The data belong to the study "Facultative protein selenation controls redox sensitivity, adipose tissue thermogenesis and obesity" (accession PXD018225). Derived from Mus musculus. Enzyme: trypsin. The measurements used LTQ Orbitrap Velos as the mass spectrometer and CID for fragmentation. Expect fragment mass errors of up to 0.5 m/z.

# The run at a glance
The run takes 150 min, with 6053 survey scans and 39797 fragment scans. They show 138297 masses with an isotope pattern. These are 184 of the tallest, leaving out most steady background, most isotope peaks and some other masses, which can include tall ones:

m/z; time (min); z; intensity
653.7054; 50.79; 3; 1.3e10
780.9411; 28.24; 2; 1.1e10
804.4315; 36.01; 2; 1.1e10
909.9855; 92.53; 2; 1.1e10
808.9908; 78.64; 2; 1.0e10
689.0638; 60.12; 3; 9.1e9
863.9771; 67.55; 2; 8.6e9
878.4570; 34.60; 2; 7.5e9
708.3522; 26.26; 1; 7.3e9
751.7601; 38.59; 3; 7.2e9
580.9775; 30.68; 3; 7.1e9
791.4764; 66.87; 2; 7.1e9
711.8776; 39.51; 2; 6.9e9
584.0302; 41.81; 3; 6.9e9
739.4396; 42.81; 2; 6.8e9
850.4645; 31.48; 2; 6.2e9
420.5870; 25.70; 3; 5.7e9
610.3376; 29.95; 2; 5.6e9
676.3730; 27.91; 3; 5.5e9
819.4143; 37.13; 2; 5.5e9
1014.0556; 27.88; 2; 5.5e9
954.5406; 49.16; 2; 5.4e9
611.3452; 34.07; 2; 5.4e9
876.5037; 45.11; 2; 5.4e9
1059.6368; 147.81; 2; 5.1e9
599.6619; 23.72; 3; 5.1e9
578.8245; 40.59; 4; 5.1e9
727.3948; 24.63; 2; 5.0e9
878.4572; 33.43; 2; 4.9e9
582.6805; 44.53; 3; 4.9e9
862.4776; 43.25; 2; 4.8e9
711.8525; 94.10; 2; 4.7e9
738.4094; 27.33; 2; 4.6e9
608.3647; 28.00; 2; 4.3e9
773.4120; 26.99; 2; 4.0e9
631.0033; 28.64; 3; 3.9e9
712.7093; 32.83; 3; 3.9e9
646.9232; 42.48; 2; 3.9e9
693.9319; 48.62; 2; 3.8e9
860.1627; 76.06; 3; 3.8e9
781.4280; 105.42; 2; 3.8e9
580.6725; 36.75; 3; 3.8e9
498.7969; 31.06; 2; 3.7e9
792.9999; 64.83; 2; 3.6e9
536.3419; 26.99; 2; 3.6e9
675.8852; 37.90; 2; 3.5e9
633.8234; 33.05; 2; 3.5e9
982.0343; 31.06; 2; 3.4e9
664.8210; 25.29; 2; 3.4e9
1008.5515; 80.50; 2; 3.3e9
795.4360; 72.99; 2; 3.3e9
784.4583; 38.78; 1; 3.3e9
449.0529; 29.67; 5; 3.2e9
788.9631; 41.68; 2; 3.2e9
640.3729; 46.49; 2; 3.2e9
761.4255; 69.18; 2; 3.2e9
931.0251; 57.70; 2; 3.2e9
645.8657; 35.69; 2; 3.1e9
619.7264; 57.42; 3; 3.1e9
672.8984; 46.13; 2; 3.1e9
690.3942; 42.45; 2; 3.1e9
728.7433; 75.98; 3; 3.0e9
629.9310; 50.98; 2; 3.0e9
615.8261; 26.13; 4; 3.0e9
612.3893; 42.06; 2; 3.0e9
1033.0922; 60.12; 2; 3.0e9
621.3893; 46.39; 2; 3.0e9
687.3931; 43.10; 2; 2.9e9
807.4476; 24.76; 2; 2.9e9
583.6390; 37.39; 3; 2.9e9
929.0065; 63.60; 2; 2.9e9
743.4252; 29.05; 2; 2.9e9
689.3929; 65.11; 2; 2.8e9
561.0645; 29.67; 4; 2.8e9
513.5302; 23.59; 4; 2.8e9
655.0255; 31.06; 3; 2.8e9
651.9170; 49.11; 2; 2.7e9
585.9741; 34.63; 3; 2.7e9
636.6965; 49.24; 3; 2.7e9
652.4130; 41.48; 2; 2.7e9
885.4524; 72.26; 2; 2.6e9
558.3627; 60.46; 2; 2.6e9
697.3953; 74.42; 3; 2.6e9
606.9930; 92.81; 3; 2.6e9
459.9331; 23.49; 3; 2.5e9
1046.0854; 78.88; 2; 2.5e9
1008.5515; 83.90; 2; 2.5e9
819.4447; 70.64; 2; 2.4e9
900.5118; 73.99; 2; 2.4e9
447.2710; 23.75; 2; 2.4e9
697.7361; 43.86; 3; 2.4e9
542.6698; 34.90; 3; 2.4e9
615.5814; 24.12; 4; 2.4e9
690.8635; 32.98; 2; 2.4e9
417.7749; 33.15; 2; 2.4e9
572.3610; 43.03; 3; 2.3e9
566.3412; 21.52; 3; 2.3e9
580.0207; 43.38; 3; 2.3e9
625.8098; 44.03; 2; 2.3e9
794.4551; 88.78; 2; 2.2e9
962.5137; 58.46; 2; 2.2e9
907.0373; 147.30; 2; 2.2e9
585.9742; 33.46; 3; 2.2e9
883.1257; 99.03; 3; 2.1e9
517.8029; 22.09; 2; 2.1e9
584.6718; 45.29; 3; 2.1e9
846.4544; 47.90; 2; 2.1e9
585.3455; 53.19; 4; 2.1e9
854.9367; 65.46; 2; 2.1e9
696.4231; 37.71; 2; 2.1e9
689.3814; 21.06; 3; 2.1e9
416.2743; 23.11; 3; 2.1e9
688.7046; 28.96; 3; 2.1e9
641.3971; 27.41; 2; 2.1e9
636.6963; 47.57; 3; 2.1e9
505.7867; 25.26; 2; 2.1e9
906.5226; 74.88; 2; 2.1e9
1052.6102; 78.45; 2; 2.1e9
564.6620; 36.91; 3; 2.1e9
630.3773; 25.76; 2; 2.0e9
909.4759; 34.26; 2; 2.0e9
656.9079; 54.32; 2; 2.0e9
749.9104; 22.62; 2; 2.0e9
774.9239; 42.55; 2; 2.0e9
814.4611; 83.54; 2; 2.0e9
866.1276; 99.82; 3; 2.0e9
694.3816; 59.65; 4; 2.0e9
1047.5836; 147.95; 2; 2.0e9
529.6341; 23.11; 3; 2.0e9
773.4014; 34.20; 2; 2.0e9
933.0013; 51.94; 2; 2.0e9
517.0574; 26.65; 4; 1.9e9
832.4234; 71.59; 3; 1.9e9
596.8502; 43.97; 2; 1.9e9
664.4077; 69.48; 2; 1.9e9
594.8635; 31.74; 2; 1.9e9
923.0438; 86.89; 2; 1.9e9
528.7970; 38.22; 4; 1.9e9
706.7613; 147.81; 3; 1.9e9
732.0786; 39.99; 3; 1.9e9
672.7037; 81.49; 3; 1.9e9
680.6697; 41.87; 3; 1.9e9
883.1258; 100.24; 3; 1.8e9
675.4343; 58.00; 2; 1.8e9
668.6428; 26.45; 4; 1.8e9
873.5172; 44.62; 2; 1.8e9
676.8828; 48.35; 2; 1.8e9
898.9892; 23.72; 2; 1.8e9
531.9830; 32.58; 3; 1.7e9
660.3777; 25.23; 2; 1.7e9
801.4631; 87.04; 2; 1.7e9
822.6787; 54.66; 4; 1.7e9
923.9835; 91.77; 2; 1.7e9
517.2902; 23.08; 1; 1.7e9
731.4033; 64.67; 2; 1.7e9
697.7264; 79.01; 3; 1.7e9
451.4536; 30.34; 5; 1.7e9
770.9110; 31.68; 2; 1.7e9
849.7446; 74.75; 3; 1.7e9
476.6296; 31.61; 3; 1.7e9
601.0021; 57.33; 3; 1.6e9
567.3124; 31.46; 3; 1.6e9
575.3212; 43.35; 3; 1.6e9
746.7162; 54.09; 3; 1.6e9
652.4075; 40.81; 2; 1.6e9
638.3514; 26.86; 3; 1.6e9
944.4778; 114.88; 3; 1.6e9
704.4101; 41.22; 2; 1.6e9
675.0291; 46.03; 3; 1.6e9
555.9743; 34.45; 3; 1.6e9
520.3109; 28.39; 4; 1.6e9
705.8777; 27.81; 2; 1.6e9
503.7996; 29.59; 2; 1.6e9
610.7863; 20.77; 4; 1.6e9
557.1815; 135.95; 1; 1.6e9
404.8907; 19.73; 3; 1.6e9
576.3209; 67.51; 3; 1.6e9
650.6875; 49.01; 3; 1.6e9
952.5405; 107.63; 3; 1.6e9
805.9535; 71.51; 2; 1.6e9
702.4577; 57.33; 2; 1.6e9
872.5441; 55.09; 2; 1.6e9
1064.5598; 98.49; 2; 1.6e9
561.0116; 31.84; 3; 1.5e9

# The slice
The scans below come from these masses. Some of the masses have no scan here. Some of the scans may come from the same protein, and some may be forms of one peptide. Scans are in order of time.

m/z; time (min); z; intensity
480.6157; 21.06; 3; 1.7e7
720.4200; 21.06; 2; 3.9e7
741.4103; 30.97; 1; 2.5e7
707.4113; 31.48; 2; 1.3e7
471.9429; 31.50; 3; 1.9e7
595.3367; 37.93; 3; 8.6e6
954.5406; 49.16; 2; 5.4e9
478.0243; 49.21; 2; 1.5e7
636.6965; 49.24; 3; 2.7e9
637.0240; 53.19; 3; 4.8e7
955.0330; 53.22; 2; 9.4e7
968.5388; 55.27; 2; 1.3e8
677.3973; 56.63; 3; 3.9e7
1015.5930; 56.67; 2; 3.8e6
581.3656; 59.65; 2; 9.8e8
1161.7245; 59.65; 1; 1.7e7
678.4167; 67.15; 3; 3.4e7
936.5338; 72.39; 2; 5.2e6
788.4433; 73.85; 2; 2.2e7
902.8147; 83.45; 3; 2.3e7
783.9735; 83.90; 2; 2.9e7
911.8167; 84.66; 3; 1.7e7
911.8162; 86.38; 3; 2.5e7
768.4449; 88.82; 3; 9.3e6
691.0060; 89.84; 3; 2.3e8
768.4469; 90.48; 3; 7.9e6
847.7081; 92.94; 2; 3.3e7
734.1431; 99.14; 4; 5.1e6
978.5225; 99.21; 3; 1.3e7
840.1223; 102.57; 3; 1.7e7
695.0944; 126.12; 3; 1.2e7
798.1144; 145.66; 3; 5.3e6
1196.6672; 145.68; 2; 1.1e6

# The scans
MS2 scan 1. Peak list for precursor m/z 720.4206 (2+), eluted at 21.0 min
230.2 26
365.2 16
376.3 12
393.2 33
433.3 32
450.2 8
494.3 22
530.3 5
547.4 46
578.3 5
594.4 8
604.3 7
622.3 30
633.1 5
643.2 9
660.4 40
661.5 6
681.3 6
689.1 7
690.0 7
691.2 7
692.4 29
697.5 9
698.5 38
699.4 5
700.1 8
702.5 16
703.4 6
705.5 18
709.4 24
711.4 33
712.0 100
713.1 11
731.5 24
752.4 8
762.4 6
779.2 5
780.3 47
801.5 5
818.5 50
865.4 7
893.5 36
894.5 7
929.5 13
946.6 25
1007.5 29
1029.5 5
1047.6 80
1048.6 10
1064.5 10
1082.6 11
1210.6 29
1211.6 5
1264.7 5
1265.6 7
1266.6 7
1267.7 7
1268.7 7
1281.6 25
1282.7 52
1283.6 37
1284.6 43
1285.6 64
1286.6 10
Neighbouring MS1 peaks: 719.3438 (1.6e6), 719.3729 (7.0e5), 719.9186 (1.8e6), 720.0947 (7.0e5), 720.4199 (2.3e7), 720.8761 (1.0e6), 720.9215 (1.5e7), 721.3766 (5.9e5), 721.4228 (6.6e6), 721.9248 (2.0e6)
Candidate: [TMT6plex]-YTQSALNGK[TMT6plex] (confidence 99%)
From: Metalloreductase STEAP4 (Steap4, Q923B6)
Explained peaks:
a1	365.2
y1	376.3
b1	393.2
y2	433.3
b2	494.3
y3-NH3	530.3
y3	547.4
a3	594.4
b3-H2O	604.3
b3	622.3
y4	660.4
y4 13C	661.5
b4-NH3	692.4
b4	709.4
precursor-H2O 2+	711.4
y5	731.5
a5	752.4
b5-H2O	762.4
b5	780.3
y6-NH3	801.5
y6	818.5
a6	865.4
b6	893.5
b6 13C	894.5
y7-NH3	929.5
y7	946.6
b7	1007.5
y8-H2O	1029.5
y8	1047.6
y8 13C	1048.6
b8	1064.5

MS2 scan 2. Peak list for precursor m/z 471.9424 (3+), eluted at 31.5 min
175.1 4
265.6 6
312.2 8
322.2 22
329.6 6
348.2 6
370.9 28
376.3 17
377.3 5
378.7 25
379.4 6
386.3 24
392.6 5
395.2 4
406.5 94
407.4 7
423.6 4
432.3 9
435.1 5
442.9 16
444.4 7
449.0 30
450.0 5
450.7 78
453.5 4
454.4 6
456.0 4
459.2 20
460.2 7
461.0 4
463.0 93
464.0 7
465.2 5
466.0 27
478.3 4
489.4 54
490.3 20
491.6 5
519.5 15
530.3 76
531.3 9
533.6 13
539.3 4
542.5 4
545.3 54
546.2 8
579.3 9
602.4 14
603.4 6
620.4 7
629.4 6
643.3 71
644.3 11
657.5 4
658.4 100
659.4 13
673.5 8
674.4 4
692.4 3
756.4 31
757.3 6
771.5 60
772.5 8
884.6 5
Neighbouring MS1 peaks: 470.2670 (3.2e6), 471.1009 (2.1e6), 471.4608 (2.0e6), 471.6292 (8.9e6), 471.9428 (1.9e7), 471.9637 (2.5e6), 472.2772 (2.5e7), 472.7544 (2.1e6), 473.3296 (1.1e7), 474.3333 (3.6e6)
Candidate: [TMT6plex]-SDIIILAM[Oxidation]HR (confidence 99%)
From: Metalloreductase STEAP4 (Steap4, Q923B6)
Explained peaks:
y1	175.1
y4 2+	265.6
y2	312.2
y5 2+	322.2
y6 2+	378.7
b5 2+	386.3
b2	432.3
b6 2+	442.9
y3	459.2
y3 13C	460.2
precursor-H2O 3+	466.0
b7 2+	478.3
y4	530.3
y4 13C	531.3
b3	545.3
b3 13C	546.2
b9 2+	620.4
y5	643.3
y5 13C	644.3
b4	658.4
b4 13C	659.4
y6	756.4
y6 13C	757.3
b5	771.5
b5 13C	772.5
b6	884.6

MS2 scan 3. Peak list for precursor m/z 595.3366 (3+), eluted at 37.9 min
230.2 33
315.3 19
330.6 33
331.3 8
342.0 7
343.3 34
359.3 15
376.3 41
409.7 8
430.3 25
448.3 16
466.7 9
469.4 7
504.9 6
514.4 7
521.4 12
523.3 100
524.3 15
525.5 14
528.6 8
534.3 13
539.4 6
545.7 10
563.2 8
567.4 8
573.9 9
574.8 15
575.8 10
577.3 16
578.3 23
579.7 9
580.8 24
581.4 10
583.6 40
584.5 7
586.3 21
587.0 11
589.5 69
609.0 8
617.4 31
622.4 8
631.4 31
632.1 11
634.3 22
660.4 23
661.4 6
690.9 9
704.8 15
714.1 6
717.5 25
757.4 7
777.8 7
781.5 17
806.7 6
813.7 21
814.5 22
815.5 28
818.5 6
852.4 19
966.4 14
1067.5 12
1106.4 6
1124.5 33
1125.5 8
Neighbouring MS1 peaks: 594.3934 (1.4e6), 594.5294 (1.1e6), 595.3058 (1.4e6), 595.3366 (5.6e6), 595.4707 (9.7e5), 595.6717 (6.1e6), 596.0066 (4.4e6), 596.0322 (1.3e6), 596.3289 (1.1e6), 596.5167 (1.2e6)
Candidate: [TMT6plex]-YQIFANTGHFK[TMT6plex] (confidence 99%)
From: Atrial natriuretic peptide receptor 2 (Npr2, Q6VVW5)
Explained peaks:
y3 2+	330.6
y1-NH3 or y4 2+	359.3
y1	376.3
y5 2+	409.7
y6 2+	466.7
b2	521.4
y2	523.3
y2 13C	524.3
b7 2+	534.3
precursor-H2O 3+	589.5
b3-NH3	617.4
b9-H2O 2+	622.4
b9 2+	631.4
b3	634.3
y3	660.4
y3 13C	661.4
b10 2+	704.8
y4	717.5
b4	781.5
y5	818.5
b5	852.4
b6	966.4
b7	1067.5
b8	1124.5
b8 13C	1125.5

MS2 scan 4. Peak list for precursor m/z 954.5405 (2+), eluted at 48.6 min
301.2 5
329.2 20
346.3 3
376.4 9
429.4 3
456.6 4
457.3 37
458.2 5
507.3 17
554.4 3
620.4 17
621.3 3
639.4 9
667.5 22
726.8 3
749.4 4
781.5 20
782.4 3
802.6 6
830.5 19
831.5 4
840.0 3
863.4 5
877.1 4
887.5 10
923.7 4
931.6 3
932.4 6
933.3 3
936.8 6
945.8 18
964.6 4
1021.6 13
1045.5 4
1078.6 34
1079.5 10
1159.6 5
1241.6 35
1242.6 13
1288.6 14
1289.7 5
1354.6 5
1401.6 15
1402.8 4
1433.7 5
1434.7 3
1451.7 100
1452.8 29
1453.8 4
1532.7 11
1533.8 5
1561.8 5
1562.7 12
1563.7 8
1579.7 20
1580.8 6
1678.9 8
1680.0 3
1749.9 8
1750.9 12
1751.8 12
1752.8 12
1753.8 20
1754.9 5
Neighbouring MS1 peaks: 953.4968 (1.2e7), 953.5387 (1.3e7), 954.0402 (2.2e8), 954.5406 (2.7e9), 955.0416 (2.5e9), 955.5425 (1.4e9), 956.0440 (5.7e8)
Candidate: [TMT6plex]-VQPIYGGTNEIMK[TMT6plex] (confidence 99%)
From: Long-chain specific acyl-CoA dehydrogenase, mitochondrial (Acadl, P51174)
Explained peaks:
a1	301.2
b1	329.2
y1	376.4
a2	429.4
b2	457.3
b2 13C	458.2
y2	507.3
b3	554.4
y3	620.4
a4	639.4
b4	667.5
y4	749.4
y12-H2O 2+	781.5
b5	830.5
b5 13C	831.5
y5	863.4
b6	887.5
precursor-H2O 2+	945.8
y6	964.6
y7	1021.6
b8	1045.5
y8	1078.6
y8 13C	1079.5
b9	1159.6
y9	1241.6
y9 13C	1242.6
b10	1288.6
b10 13C	1289.7
y10	1354.6
b11	1401.6
b11 13C	1402.8
y11-H2O	1433.7
y11	1451.7
y11 13C	1452.8
b12	1532.7
b12 13C	1533.8
y12-H2O	1561.8
y12-NH3	1562.7
y12-NH3 13C	1563.7
y12	1579.7
y12 13C	1580.8

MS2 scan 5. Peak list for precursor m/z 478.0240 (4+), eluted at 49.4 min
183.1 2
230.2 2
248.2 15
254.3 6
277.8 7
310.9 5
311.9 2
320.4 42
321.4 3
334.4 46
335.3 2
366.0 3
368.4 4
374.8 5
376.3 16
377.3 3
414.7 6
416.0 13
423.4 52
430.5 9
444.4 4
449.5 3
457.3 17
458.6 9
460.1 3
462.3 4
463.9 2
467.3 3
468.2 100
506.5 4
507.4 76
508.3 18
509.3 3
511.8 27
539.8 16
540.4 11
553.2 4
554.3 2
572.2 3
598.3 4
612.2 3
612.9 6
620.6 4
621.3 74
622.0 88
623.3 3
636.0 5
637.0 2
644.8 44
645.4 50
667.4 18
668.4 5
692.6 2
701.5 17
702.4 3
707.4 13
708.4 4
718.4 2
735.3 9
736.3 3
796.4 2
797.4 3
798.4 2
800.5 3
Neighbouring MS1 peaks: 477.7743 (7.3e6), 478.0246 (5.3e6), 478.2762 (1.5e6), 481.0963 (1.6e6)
Candidate: [TMT6plex]-VQPIYGGTNEIMK[TMT6plex] as its M+1 isotope (confidence 99%)
From: Long-chain specific acyl-CoA dehydrogenase, mitochondrial (Acadl, P51174)
Explained peaks:
b4 2+	334.4
y1	376.3
y1 13C	377.3
b5 2+	416.0
b2	457.3
y2	507.4
y2 13C	508.3
y8 2+	539.8
y3	620.6
y9 2+	621.3
b10 2+	644.8
b4	667.4
b4 13C	668.4
b11 2+	701.5

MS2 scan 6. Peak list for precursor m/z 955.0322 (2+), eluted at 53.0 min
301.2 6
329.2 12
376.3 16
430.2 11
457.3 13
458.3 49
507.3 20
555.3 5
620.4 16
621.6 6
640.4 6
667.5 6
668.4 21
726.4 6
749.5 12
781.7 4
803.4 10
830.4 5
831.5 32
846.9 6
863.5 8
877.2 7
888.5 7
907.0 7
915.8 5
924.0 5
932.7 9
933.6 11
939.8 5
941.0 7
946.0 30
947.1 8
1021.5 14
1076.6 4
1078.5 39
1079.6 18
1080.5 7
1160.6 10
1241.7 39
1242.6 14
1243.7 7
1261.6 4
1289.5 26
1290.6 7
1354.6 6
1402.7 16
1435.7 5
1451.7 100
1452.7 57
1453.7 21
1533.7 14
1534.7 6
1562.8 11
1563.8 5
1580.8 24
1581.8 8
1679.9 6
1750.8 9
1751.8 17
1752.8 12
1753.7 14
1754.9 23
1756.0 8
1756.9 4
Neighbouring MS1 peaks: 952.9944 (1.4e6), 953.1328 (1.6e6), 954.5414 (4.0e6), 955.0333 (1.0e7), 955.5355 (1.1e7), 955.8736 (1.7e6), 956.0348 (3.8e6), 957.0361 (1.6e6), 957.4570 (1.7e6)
Relative to scan 4, this peptide measures about 0.98 Da heavier. Recurring here: scan 4's y3, y4, y5, y7, y8, y9, y10 and y11.
Candidate: [TMT6plex]-VQ[Deamidated]PIYGGTNEIMK[TMT6plex] (confidence 95%)
From: Long-chain specific acyl-CoA dehydrogenase, mitochondrial (Acadl, P51174)
Explained peaks:
a1	301.2
b1	329.2
y1	376.3
a2	430.2
b2	458.3
y2	507.3
b3	555.3
y3	620.4
y3 13C	621.6
a4	640.4
b4	668.4
y11 2+	726.4
y4	749.5
a5	803.4
b5	831.5
y5	863.5
b6	888.5
precursor-H2O 2+	946.0
y7	1021.5
y8	1078.5
y8 13C	1079.6
b9	1160.6
y9	1241.7
y9 13C	1242.6
a10	1261.6
b10	1289.5
b10 13C	1290.6
y10	1354.6
b11	1402.7
y11	1451.7
y11 13C	1452.7
b12	1533.7
b12 13C	1534.7
y12-H2O	1562.8
y12	1580.8
y12 13C	1581.8

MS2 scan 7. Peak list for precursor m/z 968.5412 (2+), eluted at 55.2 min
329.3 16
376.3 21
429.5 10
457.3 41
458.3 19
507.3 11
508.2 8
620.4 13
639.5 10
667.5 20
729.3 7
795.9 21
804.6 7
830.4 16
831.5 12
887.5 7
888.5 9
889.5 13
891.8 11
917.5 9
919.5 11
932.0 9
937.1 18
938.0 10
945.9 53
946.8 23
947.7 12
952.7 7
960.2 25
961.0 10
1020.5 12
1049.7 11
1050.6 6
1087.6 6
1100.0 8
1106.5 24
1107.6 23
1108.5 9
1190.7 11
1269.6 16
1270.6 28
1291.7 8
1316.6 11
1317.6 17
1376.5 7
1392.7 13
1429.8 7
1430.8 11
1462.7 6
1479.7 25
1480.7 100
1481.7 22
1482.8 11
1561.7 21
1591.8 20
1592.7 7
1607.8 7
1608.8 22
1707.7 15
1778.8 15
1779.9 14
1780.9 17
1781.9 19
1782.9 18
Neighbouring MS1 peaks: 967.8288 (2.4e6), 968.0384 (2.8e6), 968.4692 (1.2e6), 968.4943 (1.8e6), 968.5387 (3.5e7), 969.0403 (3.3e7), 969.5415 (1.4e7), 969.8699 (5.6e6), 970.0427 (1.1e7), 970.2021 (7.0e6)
Relative to scan 4, this peptide measures about 28.00 Da heavier. Recurring here: that scan's b1, b2, b4, b5, b6, y1, y2 and y3. Moved by the same mass: that scan's b10 to 1316.6, b11 to 1429.8, y7 to 1049.7, y8 to 1106.5, y9 to 1269.6.
Candidate: [TMT6plex]-VQPIYGGT[Formyl]NEIMK[TMT6plex] (confidence 75%)
From: Long-chain specific acyl-CoA dehydrogenase, mitochondrial (Acadl, P51174), if the peptide is right
Explained peaks:
b1	329.3
y1	376.3
a2	429.5
b2	457.3
y2	507.3
y3	620.4
a4	639.5
b4	667.5
y12 2+	804.6
b5	830.4
b6	887.5
y7	1049.7
y7 13C	1050.6
y8	1106.5
y9	1269.6
b10	1316.6
b11	1429.8
y11-NH3	1462.7
y11	1479.7
y12	1607.8

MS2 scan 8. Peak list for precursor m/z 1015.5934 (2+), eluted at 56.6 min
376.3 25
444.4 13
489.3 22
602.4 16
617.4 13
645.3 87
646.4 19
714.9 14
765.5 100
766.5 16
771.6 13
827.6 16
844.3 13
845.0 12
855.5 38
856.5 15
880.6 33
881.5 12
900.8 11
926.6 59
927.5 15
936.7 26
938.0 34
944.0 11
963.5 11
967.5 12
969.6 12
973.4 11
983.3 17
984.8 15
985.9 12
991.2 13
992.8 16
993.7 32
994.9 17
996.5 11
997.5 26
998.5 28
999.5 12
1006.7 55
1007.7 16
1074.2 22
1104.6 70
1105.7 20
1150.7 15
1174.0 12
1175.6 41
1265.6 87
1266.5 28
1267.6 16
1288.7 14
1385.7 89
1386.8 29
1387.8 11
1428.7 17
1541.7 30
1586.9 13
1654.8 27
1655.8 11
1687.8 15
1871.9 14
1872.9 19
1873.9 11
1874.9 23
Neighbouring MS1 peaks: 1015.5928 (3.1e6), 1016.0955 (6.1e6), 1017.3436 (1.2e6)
Candidate: [TMT6plex]-LTSNPLASHDYILK[TMT6plex] (confidence 99%)
From: Endoplasmic reticulum-Golgi intermediate compartment protein 1 (Ergic1, Q9DC16)
Explained peaks:
y1	376.3
y2	489.3
y3	602.4
a4	617.4
b4	645.3
b4 13C	646.4
b11 2+	714.9
y4	765.5
y4 13C	766.5
b12 2+	771.6
a6	827.6
b6	855.5
b6 13C	856.5
y5	880.6
y5 13C	881.5
b7	926.6
b7 13C	927.5
b8-NH3	996.5
precursor-H2O 2+	1006.7
y7	1104.6
y7 13C	1105.7
b9	1150.7
y8	1175.6
b10	1265.6
b10 13C	1266.5
y9	1288.7
y10	1385.7
y10 13C	1386.8
b11	1428.7
b12	1541.7
y12	1586.9
b13	1654.8
b13 13C	1655.8
y13	1687.8

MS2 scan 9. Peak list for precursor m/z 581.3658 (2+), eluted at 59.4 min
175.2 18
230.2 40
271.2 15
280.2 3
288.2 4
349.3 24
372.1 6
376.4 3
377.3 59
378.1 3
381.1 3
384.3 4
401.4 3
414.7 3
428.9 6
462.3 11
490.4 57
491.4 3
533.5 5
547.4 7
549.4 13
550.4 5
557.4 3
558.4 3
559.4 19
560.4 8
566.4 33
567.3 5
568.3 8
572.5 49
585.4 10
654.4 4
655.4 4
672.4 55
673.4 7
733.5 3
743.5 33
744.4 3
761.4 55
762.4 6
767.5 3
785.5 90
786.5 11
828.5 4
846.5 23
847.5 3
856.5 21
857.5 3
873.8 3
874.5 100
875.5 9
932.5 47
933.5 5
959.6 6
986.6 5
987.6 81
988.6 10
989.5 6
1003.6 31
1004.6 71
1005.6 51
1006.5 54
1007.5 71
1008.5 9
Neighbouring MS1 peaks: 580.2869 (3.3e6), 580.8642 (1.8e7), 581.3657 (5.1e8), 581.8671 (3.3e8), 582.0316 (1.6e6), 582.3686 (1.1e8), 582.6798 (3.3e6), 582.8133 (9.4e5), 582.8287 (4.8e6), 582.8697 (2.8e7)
Candidate: [TMT6plex]-FLSPSILR (confidence 99%)
From: Metalloreductase STEAP4 (Steap4, Q923B6)
Explained peaks:
y1	175.2
y2-NH3	271.2
y2	288.2
a1	349.3
b1	377.3
b1 13C	378.1
y3	401.4
a2	462.3
b2	490.4
b2 13C	491.4
a3	549.4
b3-H2O	559.4
y5-NH3	568.3
precursor-H2O 2+	572.5
y5	585.4
y6-H2O	654.4
y6	672.4
y6 13C	673.4
a5	733.5
b5-H2O	743.5
b5-H2O 13C	744.4
b5	761.4
b5 13C	762.4
y7-H2O	767.5
y7	785.5
y7 13C	786.5
a6	846.5
b6-H2O	856.5
b6-H2O 13C	857.5
b6	874.5
b6 13C	875.5
b7	987.6
b7 13C	988.6

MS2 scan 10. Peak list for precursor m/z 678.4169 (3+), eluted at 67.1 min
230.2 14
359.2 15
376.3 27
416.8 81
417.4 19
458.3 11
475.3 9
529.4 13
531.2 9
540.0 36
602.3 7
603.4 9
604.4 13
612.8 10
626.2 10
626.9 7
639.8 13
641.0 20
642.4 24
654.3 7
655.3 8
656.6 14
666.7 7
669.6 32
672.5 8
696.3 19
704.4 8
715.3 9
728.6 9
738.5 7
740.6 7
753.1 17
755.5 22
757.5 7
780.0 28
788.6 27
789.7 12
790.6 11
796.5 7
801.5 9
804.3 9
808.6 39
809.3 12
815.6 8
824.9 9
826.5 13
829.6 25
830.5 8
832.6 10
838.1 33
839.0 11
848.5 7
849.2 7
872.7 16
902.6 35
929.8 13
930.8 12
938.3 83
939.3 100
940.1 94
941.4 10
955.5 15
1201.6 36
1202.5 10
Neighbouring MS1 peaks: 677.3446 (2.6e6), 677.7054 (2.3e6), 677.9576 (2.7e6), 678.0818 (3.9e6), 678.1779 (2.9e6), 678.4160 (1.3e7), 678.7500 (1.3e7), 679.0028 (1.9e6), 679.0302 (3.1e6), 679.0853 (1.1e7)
Candidate: [TMT6plex]-EVALLAEMDK[TMT6plex]VK[TMT6plex] (confidence 99%)
From: Spermatogenesis-associated serine-rich protein 2 (Spats2, Q8K1N4)
Explained peaks:
b1	359.2
y1	376.3
y3 2+	416.8
b2	458.3
y2	475.3
b3	529.4
y5 2+	540.0
y6 2+	604.4
y7 2+	639.8
b4	642.4
precursor-H2O 3+	672.5
y8 2+	696.3
y9 2+	753.1
b5	755.5
y10 2+	788.6
y3-NH3	815.6
b6	826.5
b11 2+	829.6
y3	832.6
y11 2+	838.1
b7	955.5
b9	1201.6
b9 13C	1202.5

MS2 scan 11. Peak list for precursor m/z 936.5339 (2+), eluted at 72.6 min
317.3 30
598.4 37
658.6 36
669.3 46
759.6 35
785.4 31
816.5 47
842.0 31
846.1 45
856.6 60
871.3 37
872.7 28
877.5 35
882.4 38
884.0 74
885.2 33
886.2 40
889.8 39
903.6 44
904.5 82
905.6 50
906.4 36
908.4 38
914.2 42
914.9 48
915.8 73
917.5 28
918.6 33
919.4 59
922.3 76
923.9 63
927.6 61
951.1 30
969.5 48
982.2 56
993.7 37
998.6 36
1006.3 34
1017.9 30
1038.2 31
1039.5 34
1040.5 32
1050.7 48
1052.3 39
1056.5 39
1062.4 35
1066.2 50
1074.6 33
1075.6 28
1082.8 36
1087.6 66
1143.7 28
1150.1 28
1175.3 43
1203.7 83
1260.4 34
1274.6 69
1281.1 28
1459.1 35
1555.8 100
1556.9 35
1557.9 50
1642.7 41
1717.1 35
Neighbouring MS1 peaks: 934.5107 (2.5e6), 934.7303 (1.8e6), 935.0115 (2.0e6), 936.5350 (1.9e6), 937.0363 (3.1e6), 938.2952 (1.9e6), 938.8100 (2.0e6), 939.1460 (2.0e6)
Candidate: [TMT6plex]-SPALAFSLAATAQAAPR (confidence 99%)
From: KH domain-containing RNA-binding protein QKI (Qki, Q9QYS9)
Explained peaks:
b1	317.3
b4	598.4
b5	669.3
y8	785.4
b6	816.5
y9	856.6
b7	903.6
precursor-H2O 2+	927.6
y10	969.5
b8-H2O	998.6
y11	1056.5
b9	1087.6
y12	1203.7
y13	1274.6
y16	1555.8
y16 13C	1556.9

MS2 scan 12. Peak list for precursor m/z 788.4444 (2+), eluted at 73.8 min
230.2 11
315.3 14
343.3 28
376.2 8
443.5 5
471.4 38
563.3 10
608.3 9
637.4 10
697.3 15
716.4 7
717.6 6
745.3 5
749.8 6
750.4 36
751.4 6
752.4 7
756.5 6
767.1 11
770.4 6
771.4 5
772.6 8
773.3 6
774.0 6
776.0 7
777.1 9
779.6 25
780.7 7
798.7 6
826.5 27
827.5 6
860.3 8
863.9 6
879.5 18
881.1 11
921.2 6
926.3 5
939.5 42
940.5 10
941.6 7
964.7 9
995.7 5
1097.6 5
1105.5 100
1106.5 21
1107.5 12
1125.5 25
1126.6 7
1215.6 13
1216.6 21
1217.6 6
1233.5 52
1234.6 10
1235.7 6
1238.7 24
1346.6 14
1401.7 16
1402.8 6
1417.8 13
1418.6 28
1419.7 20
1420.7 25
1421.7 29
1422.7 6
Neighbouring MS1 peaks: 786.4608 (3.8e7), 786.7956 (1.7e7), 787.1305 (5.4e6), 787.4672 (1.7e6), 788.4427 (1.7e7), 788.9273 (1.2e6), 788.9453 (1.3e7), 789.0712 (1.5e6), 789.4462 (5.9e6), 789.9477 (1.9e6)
Candidate: [TMT6plex]-IQPEELWLYR (confidence 99%)
From: Phospholipid phosphatase 5 (Plpp5, Q3UMZ3)
Explained peaks:
a1	315.3
b1	343.3
b2	471.4
y9-H2O 2+	608.3
y4	637.4
b4	697.3
y5	750.4
y5 13C	751.4
precursor-H2O 2+	779.6
b5	826.5
b5 13C	827.5
y6	879.5
b6	939.5
b6 13C	940.5
a7	1097.6
y8	1105.5
y8 13C	1106.5
b7	1125.5
b7 13C	1126.6
y9-H2O	1215.6
y9-NH3	1216.6
y9-NH3 13C	1217.6
y9	1233.5
y9 13C	1234.6
b8	1238.7
b9	1401.7
b9 13C	1402.8

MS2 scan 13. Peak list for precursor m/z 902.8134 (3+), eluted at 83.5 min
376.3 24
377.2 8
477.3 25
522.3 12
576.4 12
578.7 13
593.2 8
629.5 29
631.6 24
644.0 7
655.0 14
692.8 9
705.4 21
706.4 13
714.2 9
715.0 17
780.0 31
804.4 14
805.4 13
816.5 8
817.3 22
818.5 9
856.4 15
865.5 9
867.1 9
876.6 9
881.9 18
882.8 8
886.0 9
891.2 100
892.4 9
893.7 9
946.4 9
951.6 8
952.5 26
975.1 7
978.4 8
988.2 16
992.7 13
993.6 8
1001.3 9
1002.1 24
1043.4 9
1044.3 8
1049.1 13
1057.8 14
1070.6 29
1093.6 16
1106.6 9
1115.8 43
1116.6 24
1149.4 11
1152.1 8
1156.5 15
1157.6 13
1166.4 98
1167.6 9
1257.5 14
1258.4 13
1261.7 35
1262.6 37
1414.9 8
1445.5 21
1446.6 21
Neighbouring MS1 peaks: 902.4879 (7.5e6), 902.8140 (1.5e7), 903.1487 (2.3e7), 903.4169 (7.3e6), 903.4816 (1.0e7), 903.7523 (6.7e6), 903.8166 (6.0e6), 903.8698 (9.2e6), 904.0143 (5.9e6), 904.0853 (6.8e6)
Candidate: [TMT6plex]-AEEQ[Deamidated]EPELTSTPNFVVEVTK[TMT6plex] (confidence 90%)
From: Complement component 1 Q subcomponent-binding protein, mitochondrial (C1qbp, Q8R5L1)
Explained peaks:
y1	376.3
y1 13C	377.2
y2	477.3
y3	576.4
y4	705.4
y5	804.4
b5	817.3
b5 13C	818.5
b16-H2O 2+	992.7
b7	1043.4
b18-H2O 2+	1106.6
b18 2+	1115.8
b8	1156.5
b8 13C	1157.6
b19 2+	1166.4
b9	1257.5
b9 13C	1258.4
y9	1261.7
b11	1445.5
b11 13C	1446.6

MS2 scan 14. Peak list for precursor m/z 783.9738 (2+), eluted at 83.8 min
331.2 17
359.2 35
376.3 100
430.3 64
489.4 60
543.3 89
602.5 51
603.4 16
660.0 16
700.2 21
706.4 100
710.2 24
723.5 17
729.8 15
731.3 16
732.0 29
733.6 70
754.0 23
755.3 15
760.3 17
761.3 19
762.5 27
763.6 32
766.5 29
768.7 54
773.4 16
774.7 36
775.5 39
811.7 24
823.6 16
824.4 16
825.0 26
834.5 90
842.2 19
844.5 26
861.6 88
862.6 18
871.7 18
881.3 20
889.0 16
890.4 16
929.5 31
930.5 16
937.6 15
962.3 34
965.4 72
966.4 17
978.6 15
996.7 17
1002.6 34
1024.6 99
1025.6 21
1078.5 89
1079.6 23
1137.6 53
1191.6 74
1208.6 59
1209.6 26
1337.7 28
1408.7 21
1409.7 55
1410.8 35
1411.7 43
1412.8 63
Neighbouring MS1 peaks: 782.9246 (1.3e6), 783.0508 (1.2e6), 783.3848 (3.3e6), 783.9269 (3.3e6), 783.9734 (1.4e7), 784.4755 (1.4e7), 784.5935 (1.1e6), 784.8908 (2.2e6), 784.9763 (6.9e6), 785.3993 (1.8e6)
Candidate: [TMT6plex]-EALYQMLLK[TMT6plex] (confidence 99%)
From: Tumor necrosis factor receptor superfamily member 10B (Tnfrsf10b, Q9QZM4)
Explained peaks:
a1	331.2
b1	359.2
y1	376.3
b2	430.3
y2	489.4
b3	543.3
y3	602.5
y3 13C	603.4
b4	706.4
y4	733.6
precursor-H2O 2+	774.7
b5	834.5
y5-NH3	844.5
y5	861.6
y5 13C	862.6
b6	965.4
b6 13C	966.4
y6	1024.6
y6 13C	1025.6
b7	1078.5
b7 13C	1079.6
y7	1137.6
b8	1191.6
y8	1208.6
y8 13C	1209.6

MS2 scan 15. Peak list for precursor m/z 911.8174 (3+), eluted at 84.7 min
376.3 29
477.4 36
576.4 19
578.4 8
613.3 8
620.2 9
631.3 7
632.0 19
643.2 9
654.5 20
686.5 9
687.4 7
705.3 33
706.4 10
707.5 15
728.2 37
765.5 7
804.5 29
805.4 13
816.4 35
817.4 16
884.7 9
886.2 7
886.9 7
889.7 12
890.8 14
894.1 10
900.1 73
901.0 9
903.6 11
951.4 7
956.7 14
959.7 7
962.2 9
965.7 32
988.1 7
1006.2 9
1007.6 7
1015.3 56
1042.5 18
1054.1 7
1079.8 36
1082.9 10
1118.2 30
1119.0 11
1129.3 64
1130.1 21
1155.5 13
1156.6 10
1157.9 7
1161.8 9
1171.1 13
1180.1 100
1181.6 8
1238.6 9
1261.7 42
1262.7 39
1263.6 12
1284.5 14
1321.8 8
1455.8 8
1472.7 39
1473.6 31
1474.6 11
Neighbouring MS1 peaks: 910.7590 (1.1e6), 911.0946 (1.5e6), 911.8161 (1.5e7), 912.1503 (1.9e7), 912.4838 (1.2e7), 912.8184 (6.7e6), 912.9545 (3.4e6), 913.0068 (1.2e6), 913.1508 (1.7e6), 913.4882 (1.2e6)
Against scan 13, the neutral mass is about 27.01 Da heavier. The peaks in common include that scan's y1, y2, y3, y4, y5 and y9. Moved by the same mass, divided by the ion's charge: scan 13's b9 to 1284.5, b11 to 1472.7, b18 2+ to 1129.3, b19 2+ to 1180.1.
Candidate: [TMT6plex]-AEEQEPELT[Formyl]STPNFVVEVTK[TMT6plex] (confidence 50%); else [TMT6plex]-AEEQEPELTS[Formyl]TPNFVVEVTK[TMT6plex] (confidence 30%); else [TMT6plex]-AEEQEPELTST[Formyl]PNFVVEVTK[TMT6plex] (confidence 10%)
From: Complement component 1 Q subcomponent-binding protein, mitochondrial (C1qbp, Q8R5L1)
Explained peaks (top candidate):
y1	376.3
y2	477.4
y3	576.4
b8 2+	578.4
y9 2+	631.3
b10 2+	686.5
y4	705.3
y4 13C	706.4
b11-H2O 2+	728.2
y5	804.5
y5 13C	805.4
b5	816.4
b5 13C	817.4
y6	903.6
b15-H2O 2+	956.7
y15 2+	959.7
b15 2+	965.7
b16-H2O 2+	1006.2
b16 2+	1015.3
b7	1042.5
b17 2+	1079.8
b18 2+	1129.3
b8	1155.5
b8 13C	1156.6
b19 2+	1180.1
y9	1261.7
y9 13C	1262.7
b9	1284.5
b11	1472.7
b11 13C	1473.6

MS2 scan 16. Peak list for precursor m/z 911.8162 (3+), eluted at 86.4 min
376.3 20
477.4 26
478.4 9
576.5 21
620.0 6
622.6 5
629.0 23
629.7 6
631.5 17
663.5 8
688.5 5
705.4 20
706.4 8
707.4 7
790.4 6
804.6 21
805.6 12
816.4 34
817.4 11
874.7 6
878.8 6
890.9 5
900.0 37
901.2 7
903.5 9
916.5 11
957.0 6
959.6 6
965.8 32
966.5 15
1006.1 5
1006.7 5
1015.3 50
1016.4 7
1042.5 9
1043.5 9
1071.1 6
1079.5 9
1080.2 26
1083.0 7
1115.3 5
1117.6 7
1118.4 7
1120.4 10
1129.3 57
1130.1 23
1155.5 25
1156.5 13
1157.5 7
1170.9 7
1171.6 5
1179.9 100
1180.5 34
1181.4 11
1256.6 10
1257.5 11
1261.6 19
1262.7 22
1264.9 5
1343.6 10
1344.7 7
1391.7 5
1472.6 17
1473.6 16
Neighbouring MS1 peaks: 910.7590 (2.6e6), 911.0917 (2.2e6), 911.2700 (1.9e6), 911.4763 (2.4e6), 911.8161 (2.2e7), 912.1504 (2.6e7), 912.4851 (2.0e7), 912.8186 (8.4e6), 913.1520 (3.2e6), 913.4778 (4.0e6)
Compared with scan 13, this peptide measures about 27.01 Da heavier. The peaks in common include that scan's y1, y2, y3, y4, y5 and y9. Moved by the same mass, divided by the ion's charge: that scan's b11 to 1472.6, b18 2+ to 1129.3, b19 2+ to 1179.9.
Candidate: [TMT6plex]-AEEQEPELTST[Formyl]PNFVVEVTK[TMT6plex] (confidence 55%); else [TMT6plex]-AEEQEPELTS[Formyl]TPNFVVEVTK[TMT6plex] (confidence 35%)
From: Complement component 1 Q subcomponent-binding protein, mitochondrial (C1qbp, Q8R5L1)
Explained peaks (top candidate):
y1	376.3
y2	477.4
y2 13C	478.4
y3	576.5
b9 2+	629.0
y9 2+	631.5
b10-H2O 2+	663.5
y4-NH3	688.5
y4	705.4
y4 13C	706.4
y5	804.6
y5 13C	805.6
b5	816.4
b5 13C	817.4
y6	903.5
y15 2+	959.6
b15 2+	965.8
b16-H2O 2+	1006.1
b16 2+	1015.3
b7	1042.5
b18 2+	1129.3
b8	1155.5
b8 13C	1156.5
b19 2+	1179.9
b9	1256.6
y9	1261.6
b10	1343.6
b10 13C	1344.7
b11	1472.6
b11 13C	1473.6

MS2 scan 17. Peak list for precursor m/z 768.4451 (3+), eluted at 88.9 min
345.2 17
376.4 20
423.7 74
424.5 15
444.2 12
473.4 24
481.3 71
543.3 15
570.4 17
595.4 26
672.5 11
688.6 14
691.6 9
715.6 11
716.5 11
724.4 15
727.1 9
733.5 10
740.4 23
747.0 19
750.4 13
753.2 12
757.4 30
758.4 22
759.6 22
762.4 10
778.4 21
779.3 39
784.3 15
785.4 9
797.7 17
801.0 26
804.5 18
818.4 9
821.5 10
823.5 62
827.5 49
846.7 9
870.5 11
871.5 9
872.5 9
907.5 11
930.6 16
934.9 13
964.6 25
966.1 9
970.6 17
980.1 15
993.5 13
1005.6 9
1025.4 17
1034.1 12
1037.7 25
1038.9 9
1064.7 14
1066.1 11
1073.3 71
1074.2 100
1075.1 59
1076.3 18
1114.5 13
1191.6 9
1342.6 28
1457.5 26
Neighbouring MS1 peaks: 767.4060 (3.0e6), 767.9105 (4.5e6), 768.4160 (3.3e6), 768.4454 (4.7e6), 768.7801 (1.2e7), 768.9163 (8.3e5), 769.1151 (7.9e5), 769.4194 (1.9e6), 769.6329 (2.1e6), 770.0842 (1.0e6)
Candidate: [TMT6plex]-DVC[Nethylmaleimide]ISLEIDDLK[TMT6plex]K[TMT6plex] (confidence 99%)
From: Eukaryotic translation initiation factor 3 subunit J-A (Eif3j1, Q3UGC7) (or a close relative)
Explained peaks:
b1	345.2
y1	376.4
y3 2+	423.7
b2	444.2
y4 2+	481.3
y6 2+	595.4
y2	733.5
a4	757.4
precursor-H2O 3+	762.4
y3	846.7
y11 2+	930.6
b12 2+	964.6
y12 2+	980.1
b7	1114.5
b9	1342.6
b10	1457.5

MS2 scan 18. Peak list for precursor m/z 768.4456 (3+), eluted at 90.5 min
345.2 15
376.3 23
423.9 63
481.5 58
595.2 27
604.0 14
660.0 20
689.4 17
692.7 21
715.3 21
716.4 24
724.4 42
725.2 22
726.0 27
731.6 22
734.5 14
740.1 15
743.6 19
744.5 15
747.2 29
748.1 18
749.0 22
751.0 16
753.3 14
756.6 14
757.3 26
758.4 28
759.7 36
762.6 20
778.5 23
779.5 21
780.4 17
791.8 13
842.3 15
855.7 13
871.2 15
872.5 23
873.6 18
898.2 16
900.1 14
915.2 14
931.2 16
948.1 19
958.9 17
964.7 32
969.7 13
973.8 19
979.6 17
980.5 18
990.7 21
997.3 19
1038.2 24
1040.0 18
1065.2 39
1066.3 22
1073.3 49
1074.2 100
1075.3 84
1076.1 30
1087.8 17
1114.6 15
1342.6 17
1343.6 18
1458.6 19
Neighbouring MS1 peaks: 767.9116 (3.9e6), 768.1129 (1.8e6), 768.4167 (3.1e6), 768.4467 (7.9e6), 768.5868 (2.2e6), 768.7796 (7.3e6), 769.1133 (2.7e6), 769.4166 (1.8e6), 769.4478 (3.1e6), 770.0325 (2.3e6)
The same precursor as scan 17, but 2 min later. Recurring here: scan 17's b7, b9, b12 2+, y1, y3 2+, y4 2+, y6 2+ and y12 2+.
Candidate: [TMT6plex]-DVC[Nethylmaleimide]ISLEIDDLK[TMT6plex]K[TMT6plex] (confidence 99%)
From: Eukaryotic translation initiation factor 3 subunit J-A (Eif3j1, Q3UGC7) (or a close relative)
Explained peaks:
b1	345.2
y1	376.3
y3 2+	423.9
y4 2+	481.5
y6 2+	595.2
y7 2+	660.0
y8 2+ or y2-NH3	716.4
y9 2+	759.7
precursor-H2O 3+	762.6
b5	872.5
b12 2+	964.7
y12 2+	980.5
b7	1114.6
b9	1342.6

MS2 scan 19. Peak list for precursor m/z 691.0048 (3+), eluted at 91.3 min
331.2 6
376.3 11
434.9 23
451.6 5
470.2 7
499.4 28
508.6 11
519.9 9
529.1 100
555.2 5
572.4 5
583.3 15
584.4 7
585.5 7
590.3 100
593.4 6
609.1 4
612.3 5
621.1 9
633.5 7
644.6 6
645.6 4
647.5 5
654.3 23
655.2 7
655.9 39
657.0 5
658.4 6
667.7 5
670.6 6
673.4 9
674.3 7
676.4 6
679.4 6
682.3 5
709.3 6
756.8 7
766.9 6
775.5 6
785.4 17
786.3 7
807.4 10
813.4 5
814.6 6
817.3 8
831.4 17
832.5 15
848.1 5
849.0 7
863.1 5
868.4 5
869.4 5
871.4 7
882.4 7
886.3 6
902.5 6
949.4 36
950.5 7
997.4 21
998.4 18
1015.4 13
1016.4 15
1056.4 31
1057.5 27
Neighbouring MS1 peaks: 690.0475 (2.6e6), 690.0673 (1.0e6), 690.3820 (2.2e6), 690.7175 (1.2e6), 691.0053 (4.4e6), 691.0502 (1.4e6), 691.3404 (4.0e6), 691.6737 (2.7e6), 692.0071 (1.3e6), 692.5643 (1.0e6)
Candidate: C[Nethylmaleimide]IGAIAMTEPGAGSDLQGVR (confidence 99%)
From: Long-chain specific acyl-CoA dehydrogenase, mitochondrial (Acadl, P51174)
Explained peaks:
y3	331.2
b4	470.2
y11-H2O 2+	519.9
y11 2+	529.1
y5	572.4
b5	583.3
b5 13C	584.4
y12 2+	593.4
b12 2+	621.1
b6	654.3
b6 13C	655.2
b7	785.4
b7 13C	786.3
y8-H2O	813.4
y8	831.4
b8-H2O	868.4
b8	886.3
y9	902.5
b19 2+	949.4
b9-H2O	997.4
b9	1015.4
y11	1056.4

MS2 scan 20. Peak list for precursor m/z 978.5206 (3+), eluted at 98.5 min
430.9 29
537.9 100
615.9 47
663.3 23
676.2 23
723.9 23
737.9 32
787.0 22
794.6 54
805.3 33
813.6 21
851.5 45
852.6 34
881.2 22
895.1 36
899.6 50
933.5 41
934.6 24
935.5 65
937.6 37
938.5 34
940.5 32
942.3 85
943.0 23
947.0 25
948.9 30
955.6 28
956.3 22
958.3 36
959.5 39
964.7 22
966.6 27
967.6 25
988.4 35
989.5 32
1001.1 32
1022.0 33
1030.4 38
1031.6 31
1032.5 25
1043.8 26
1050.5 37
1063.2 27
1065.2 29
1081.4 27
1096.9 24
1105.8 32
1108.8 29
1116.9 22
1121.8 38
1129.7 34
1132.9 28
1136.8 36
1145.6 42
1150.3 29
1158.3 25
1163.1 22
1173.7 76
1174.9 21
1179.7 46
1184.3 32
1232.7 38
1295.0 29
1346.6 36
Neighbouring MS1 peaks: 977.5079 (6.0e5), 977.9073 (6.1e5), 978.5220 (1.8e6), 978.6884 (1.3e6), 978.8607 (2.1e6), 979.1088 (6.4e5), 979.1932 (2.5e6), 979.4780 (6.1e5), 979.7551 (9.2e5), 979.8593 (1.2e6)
Candidate: [TMT6plex]-K[TMT6plex]GTDVDVGPFLNSLVQEGEWER (confidence 99%)
From: GATOR2 complex protein MIOS (Mios, Q8VE19)
Explained peaks:
b4 2+	430.9
b6 2+	537.9
b8 2+	615.9
y5	676.2
b10 2+	737.9
b11 2+	794.6
y6	805.3
b12 2+	851.5
y15 2+	881.2
b13 2+	895.1
y7	933.5
y7 13C	934.6
y17 2+	988.4
b15 2+	1001.1
y8	1032.5
b16 2+	1065.2
b17 2+	1129.7
y9	1145.6
b18 2+	1158.3
b7	1173.7
y10	1232.7
y11	1346.6

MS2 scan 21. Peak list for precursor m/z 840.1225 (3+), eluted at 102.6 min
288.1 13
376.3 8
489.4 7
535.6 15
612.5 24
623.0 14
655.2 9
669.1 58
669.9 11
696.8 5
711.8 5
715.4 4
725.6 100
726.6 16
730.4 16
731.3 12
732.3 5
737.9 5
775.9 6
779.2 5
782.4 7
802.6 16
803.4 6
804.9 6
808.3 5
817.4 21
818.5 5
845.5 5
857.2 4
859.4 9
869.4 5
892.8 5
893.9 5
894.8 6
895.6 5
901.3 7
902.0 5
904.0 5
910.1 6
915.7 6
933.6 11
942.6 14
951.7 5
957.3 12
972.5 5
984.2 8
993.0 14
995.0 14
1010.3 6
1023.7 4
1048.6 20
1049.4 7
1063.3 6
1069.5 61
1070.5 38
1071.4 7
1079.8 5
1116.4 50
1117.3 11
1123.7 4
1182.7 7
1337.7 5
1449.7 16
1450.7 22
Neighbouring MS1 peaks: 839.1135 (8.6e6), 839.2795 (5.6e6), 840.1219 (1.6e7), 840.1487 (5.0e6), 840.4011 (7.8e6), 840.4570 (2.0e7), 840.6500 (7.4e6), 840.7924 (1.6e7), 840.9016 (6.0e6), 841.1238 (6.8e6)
Candidate: [TMT6plex]-FRWENNFLIPGLASGSPDLR (confidence 99%)
From: Rab3 GTPase-activating protein catalytic subunit (Rab3gap1, Q80UJ7)
Explained peaks:
y2	288.1
y11 2+	535.6
b7 2+	612.5
b8 2+	669.1
b9 2+	725.6
y7	731.3
y7 13C	732.3
b11 2+	802.6
b12 2+	859.4
y10	972.5
a6	1048.6
y11	1069.5
y11 13C	1070.5
b18 2+	1116.4
y12	1182.7
b9	1449.7

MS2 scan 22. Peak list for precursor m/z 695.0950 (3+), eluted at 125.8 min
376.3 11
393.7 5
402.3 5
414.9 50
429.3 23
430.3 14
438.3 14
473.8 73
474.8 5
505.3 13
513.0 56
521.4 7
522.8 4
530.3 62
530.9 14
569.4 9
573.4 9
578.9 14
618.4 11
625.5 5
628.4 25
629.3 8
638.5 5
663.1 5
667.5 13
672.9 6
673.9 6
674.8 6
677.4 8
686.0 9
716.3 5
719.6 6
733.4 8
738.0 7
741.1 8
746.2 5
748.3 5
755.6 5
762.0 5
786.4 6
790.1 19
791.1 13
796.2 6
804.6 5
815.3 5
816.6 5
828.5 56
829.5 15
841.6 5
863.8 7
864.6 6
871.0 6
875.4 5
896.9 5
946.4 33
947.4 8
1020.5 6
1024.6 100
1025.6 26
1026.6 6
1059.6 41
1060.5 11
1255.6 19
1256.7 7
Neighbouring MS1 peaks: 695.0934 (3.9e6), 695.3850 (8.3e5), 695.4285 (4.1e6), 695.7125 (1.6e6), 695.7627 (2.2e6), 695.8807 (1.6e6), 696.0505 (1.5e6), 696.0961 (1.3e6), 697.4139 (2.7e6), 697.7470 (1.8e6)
Candidate: [TMT6plex]-LMVSGSAALPVPLLEK[TMT6plex] (confidence 99%)
From: Malonate--CoA ligase ACSF3, mitochondrial (Acsf3, Q3URE1)
Explained peaks:
y1	376.3
y5 2+	414.9
b7 2+	438.3
b8 2+	473.8
y2	505.3
y7 2+	513.0
b9 2+	530.3
y8 2+	569.4
b3	573.4
b10 2+	578.9
y3	618.4
b11 2+	628.4
b13 2+	733.4
b6-H2O	786.4
b14 2+	790.1
b6	804.6
y5	828.5
y5 13C	829.5
y15 2+	871.0
b7	875.4
b8	946.4
b8 13C	947.4
y7	1024.6
y7 13C	1025.6
b9	1059.6
b9 13C	1060.5
b11	1255.6
b11 13C	1256.7

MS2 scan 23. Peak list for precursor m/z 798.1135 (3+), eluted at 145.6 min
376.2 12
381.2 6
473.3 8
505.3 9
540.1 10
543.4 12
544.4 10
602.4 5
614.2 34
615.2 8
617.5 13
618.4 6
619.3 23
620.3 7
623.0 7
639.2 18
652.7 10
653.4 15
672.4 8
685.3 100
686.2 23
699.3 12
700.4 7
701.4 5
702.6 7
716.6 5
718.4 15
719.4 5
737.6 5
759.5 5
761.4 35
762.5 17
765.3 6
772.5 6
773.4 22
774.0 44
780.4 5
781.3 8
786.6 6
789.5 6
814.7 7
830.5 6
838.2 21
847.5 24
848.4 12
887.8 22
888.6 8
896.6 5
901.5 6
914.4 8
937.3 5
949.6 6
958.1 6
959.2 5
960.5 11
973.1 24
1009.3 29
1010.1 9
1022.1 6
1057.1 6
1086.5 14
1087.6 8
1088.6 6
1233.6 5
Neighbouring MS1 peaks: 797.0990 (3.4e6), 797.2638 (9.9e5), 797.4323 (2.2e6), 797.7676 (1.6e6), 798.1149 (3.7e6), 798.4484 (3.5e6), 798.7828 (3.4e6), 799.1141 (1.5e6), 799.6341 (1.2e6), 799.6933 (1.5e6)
Candidate: [TMT6plex]-FVDAVPDIFAQIEVNEK[TMT6plex] (confidence 99%)
From: Dermatan-sulfate epimerase (Dse, Q8BLI4)
Explained peaks:
y1	376.2
y2	505.3
b9 2+	617.5
y3	619.3
y3 13C	620.3
b10 2+	653.4
y4	718.4
y4 13C	719.4
b5	761.4
b5 13C	762.5
b12 2+	773.4
b13 2+	838.2
y5	847.5
y5 13C	848.4
b14 2+	887.8
y14 2+	901.5
y6	960.5
b16 2+	1009.3
b8	1086.5
b8 13C	1087.6
b9	1233.6

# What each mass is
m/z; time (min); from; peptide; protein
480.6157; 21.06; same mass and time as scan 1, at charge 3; [TMT6plex]-YTQSALNGK[TMT6plex]; Steap4
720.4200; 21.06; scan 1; [TMT6plex]-YTQSALNGK[TMT6plex]; Steap4
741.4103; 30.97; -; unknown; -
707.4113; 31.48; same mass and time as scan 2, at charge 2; [TMT6plex]-SDIIILAM[Oxidation]HR; Steap4
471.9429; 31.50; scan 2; [TMT6plex]-SDIIILAM[Oxidation]HR; Steap4
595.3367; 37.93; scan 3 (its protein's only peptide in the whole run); [TMT6plex]-YQIFANTGHFK[TMT6plex]; Npr2 (rests on one peptide)
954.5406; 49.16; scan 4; [TMT6plex]-VQPIYGGTNEIMK[TMT6plex]; Acadl
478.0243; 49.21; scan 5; [TMT6plex]-VQPIYGGTNEIMK[TMT6plex] as its M+1 isotope; Acadl
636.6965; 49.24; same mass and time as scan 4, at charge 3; [TMT6plex]-VQPIYGGTNEIMK[TMT6plex]; Acadl
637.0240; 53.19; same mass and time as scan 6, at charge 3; [TMT6plex]-VQ[Deamidated]PIYGGTNEIMK[TMT6plex]; Acadl
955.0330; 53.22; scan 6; [TMT6plex]-VQ[Deamidated]PIYGGTNEIMK[TMT6plex]; Acadl
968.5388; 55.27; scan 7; [TMT6plex]-VQPIYGGT[Formyl]NEIMK[TMT6plex] (uncertain); Acadl, if the peptide is right
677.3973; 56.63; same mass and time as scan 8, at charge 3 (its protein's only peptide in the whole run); [TMT6plex]-LTSNPLASHDYILK[TMT6plex]; Ergic1 (rests on one peptide)
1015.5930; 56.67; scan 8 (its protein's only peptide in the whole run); [TMT6plex]-LTSNPLASHDYILK[TMT6plex]; Ergic1 (rests on one peptide)
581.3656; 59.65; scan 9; [TMT6plex]-FLSPSILR; Steap4
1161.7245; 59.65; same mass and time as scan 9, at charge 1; [TMT6plex]-FLSPSILR; Steap4
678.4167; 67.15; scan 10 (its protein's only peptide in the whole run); [TMT6plex]-EVALLAEMDK[TMT6plex]VK[TMT6plex]; Spats2 (rests on one peptide)
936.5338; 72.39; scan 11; [TMT6plex]-SPALAFSLAATAQAAPR; Qki
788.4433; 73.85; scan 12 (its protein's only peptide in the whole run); [TMT6plex]-IQPEELWLYR; Plpp5 (rests on one peptide)
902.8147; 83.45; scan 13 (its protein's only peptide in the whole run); [TMT6plex]-AEEQ[Deamidated]EPELTSTPNFVVEVTK[TMT6plex]; C1qbp (rests on one peptide)
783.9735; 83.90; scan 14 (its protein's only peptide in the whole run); [TMT6plex]-EALYQMLLK[TMT6plex]; Tnfrsf10b (rests on one peptide)
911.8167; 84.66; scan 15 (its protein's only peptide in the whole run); [TMT6plex]-AEEQEPELT[Formyl]STPNFVVEVTK[TMT6plex] (site uncertain); C1qbp (rests on one peptide)
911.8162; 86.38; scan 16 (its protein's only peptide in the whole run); [TMT6plex]-AEEQEPELTST[Formyl]PNFVVEVTK[TMT6plex] (site uncertain); C1qbp (rests on one peptide)
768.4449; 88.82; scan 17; [TMT6plex]-DVC[Nethylmaleimide]ISLEIDDLK[TMT6plex]K[TMT6plex]; Eif3j1 (or a close relative)
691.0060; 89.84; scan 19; C[Nethylmaleimide]IGAIAMTEPGAGSDLQGVR; Acadl
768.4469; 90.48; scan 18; [TMT6plex]-DVC[Nethylmaleimide]ISLEIDDLK[TMT6plex]K[TMT6plex]; Eif3j1 (or a close relative)
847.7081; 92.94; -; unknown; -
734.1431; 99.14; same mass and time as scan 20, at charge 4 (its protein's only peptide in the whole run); [TMT6plex]-K[TMT6plex]GTDVDVGPFLNSLVQEGEWER; Mios (rests on one peptide)
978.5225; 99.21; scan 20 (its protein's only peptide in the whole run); [TMT6plex]-K[TMT6plex]GTDVDVGPFLNSLVQEGEWER; Mios (rests on one peptide)
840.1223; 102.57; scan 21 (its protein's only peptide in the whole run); [TMT6plex]-FRWENNFLIPGLASGSPDLR; Rab3gap1 (rests on one peptide)
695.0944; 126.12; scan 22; [TMT6plex]-LMVSGSAALPVPLLEK[TMT6plex]; Acsf3
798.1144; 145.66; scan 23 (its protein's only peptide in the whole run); [TMT6plex]-FVDAVPDIFAQIEVNEK[TMT6plex]; Dse (rests on one peptide)
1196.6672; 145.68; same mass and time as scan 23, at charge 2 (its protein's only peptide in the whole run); [TMT6plex]-FVDAVPDIFAQIEVNEK[TMT6plex]; Dse (rests on one peptide)

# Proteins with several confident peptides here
- Scans 1, 2 and 9: 3 peptides of Metalloreductase STEAP4 (Steap4, Q923B6). These scans cover residues 74-83, 406-413 and 459-467 of its 470 residues.
- Scans 4, 5, 6 and 19: 2 peptides of Long-chain specific acyl-CoA dehydrogenase, mitochondrial (Acadl, P51174). These scans cover residues 166-185 and 407-419 of its 430 residues. Scan 7 may belong here too.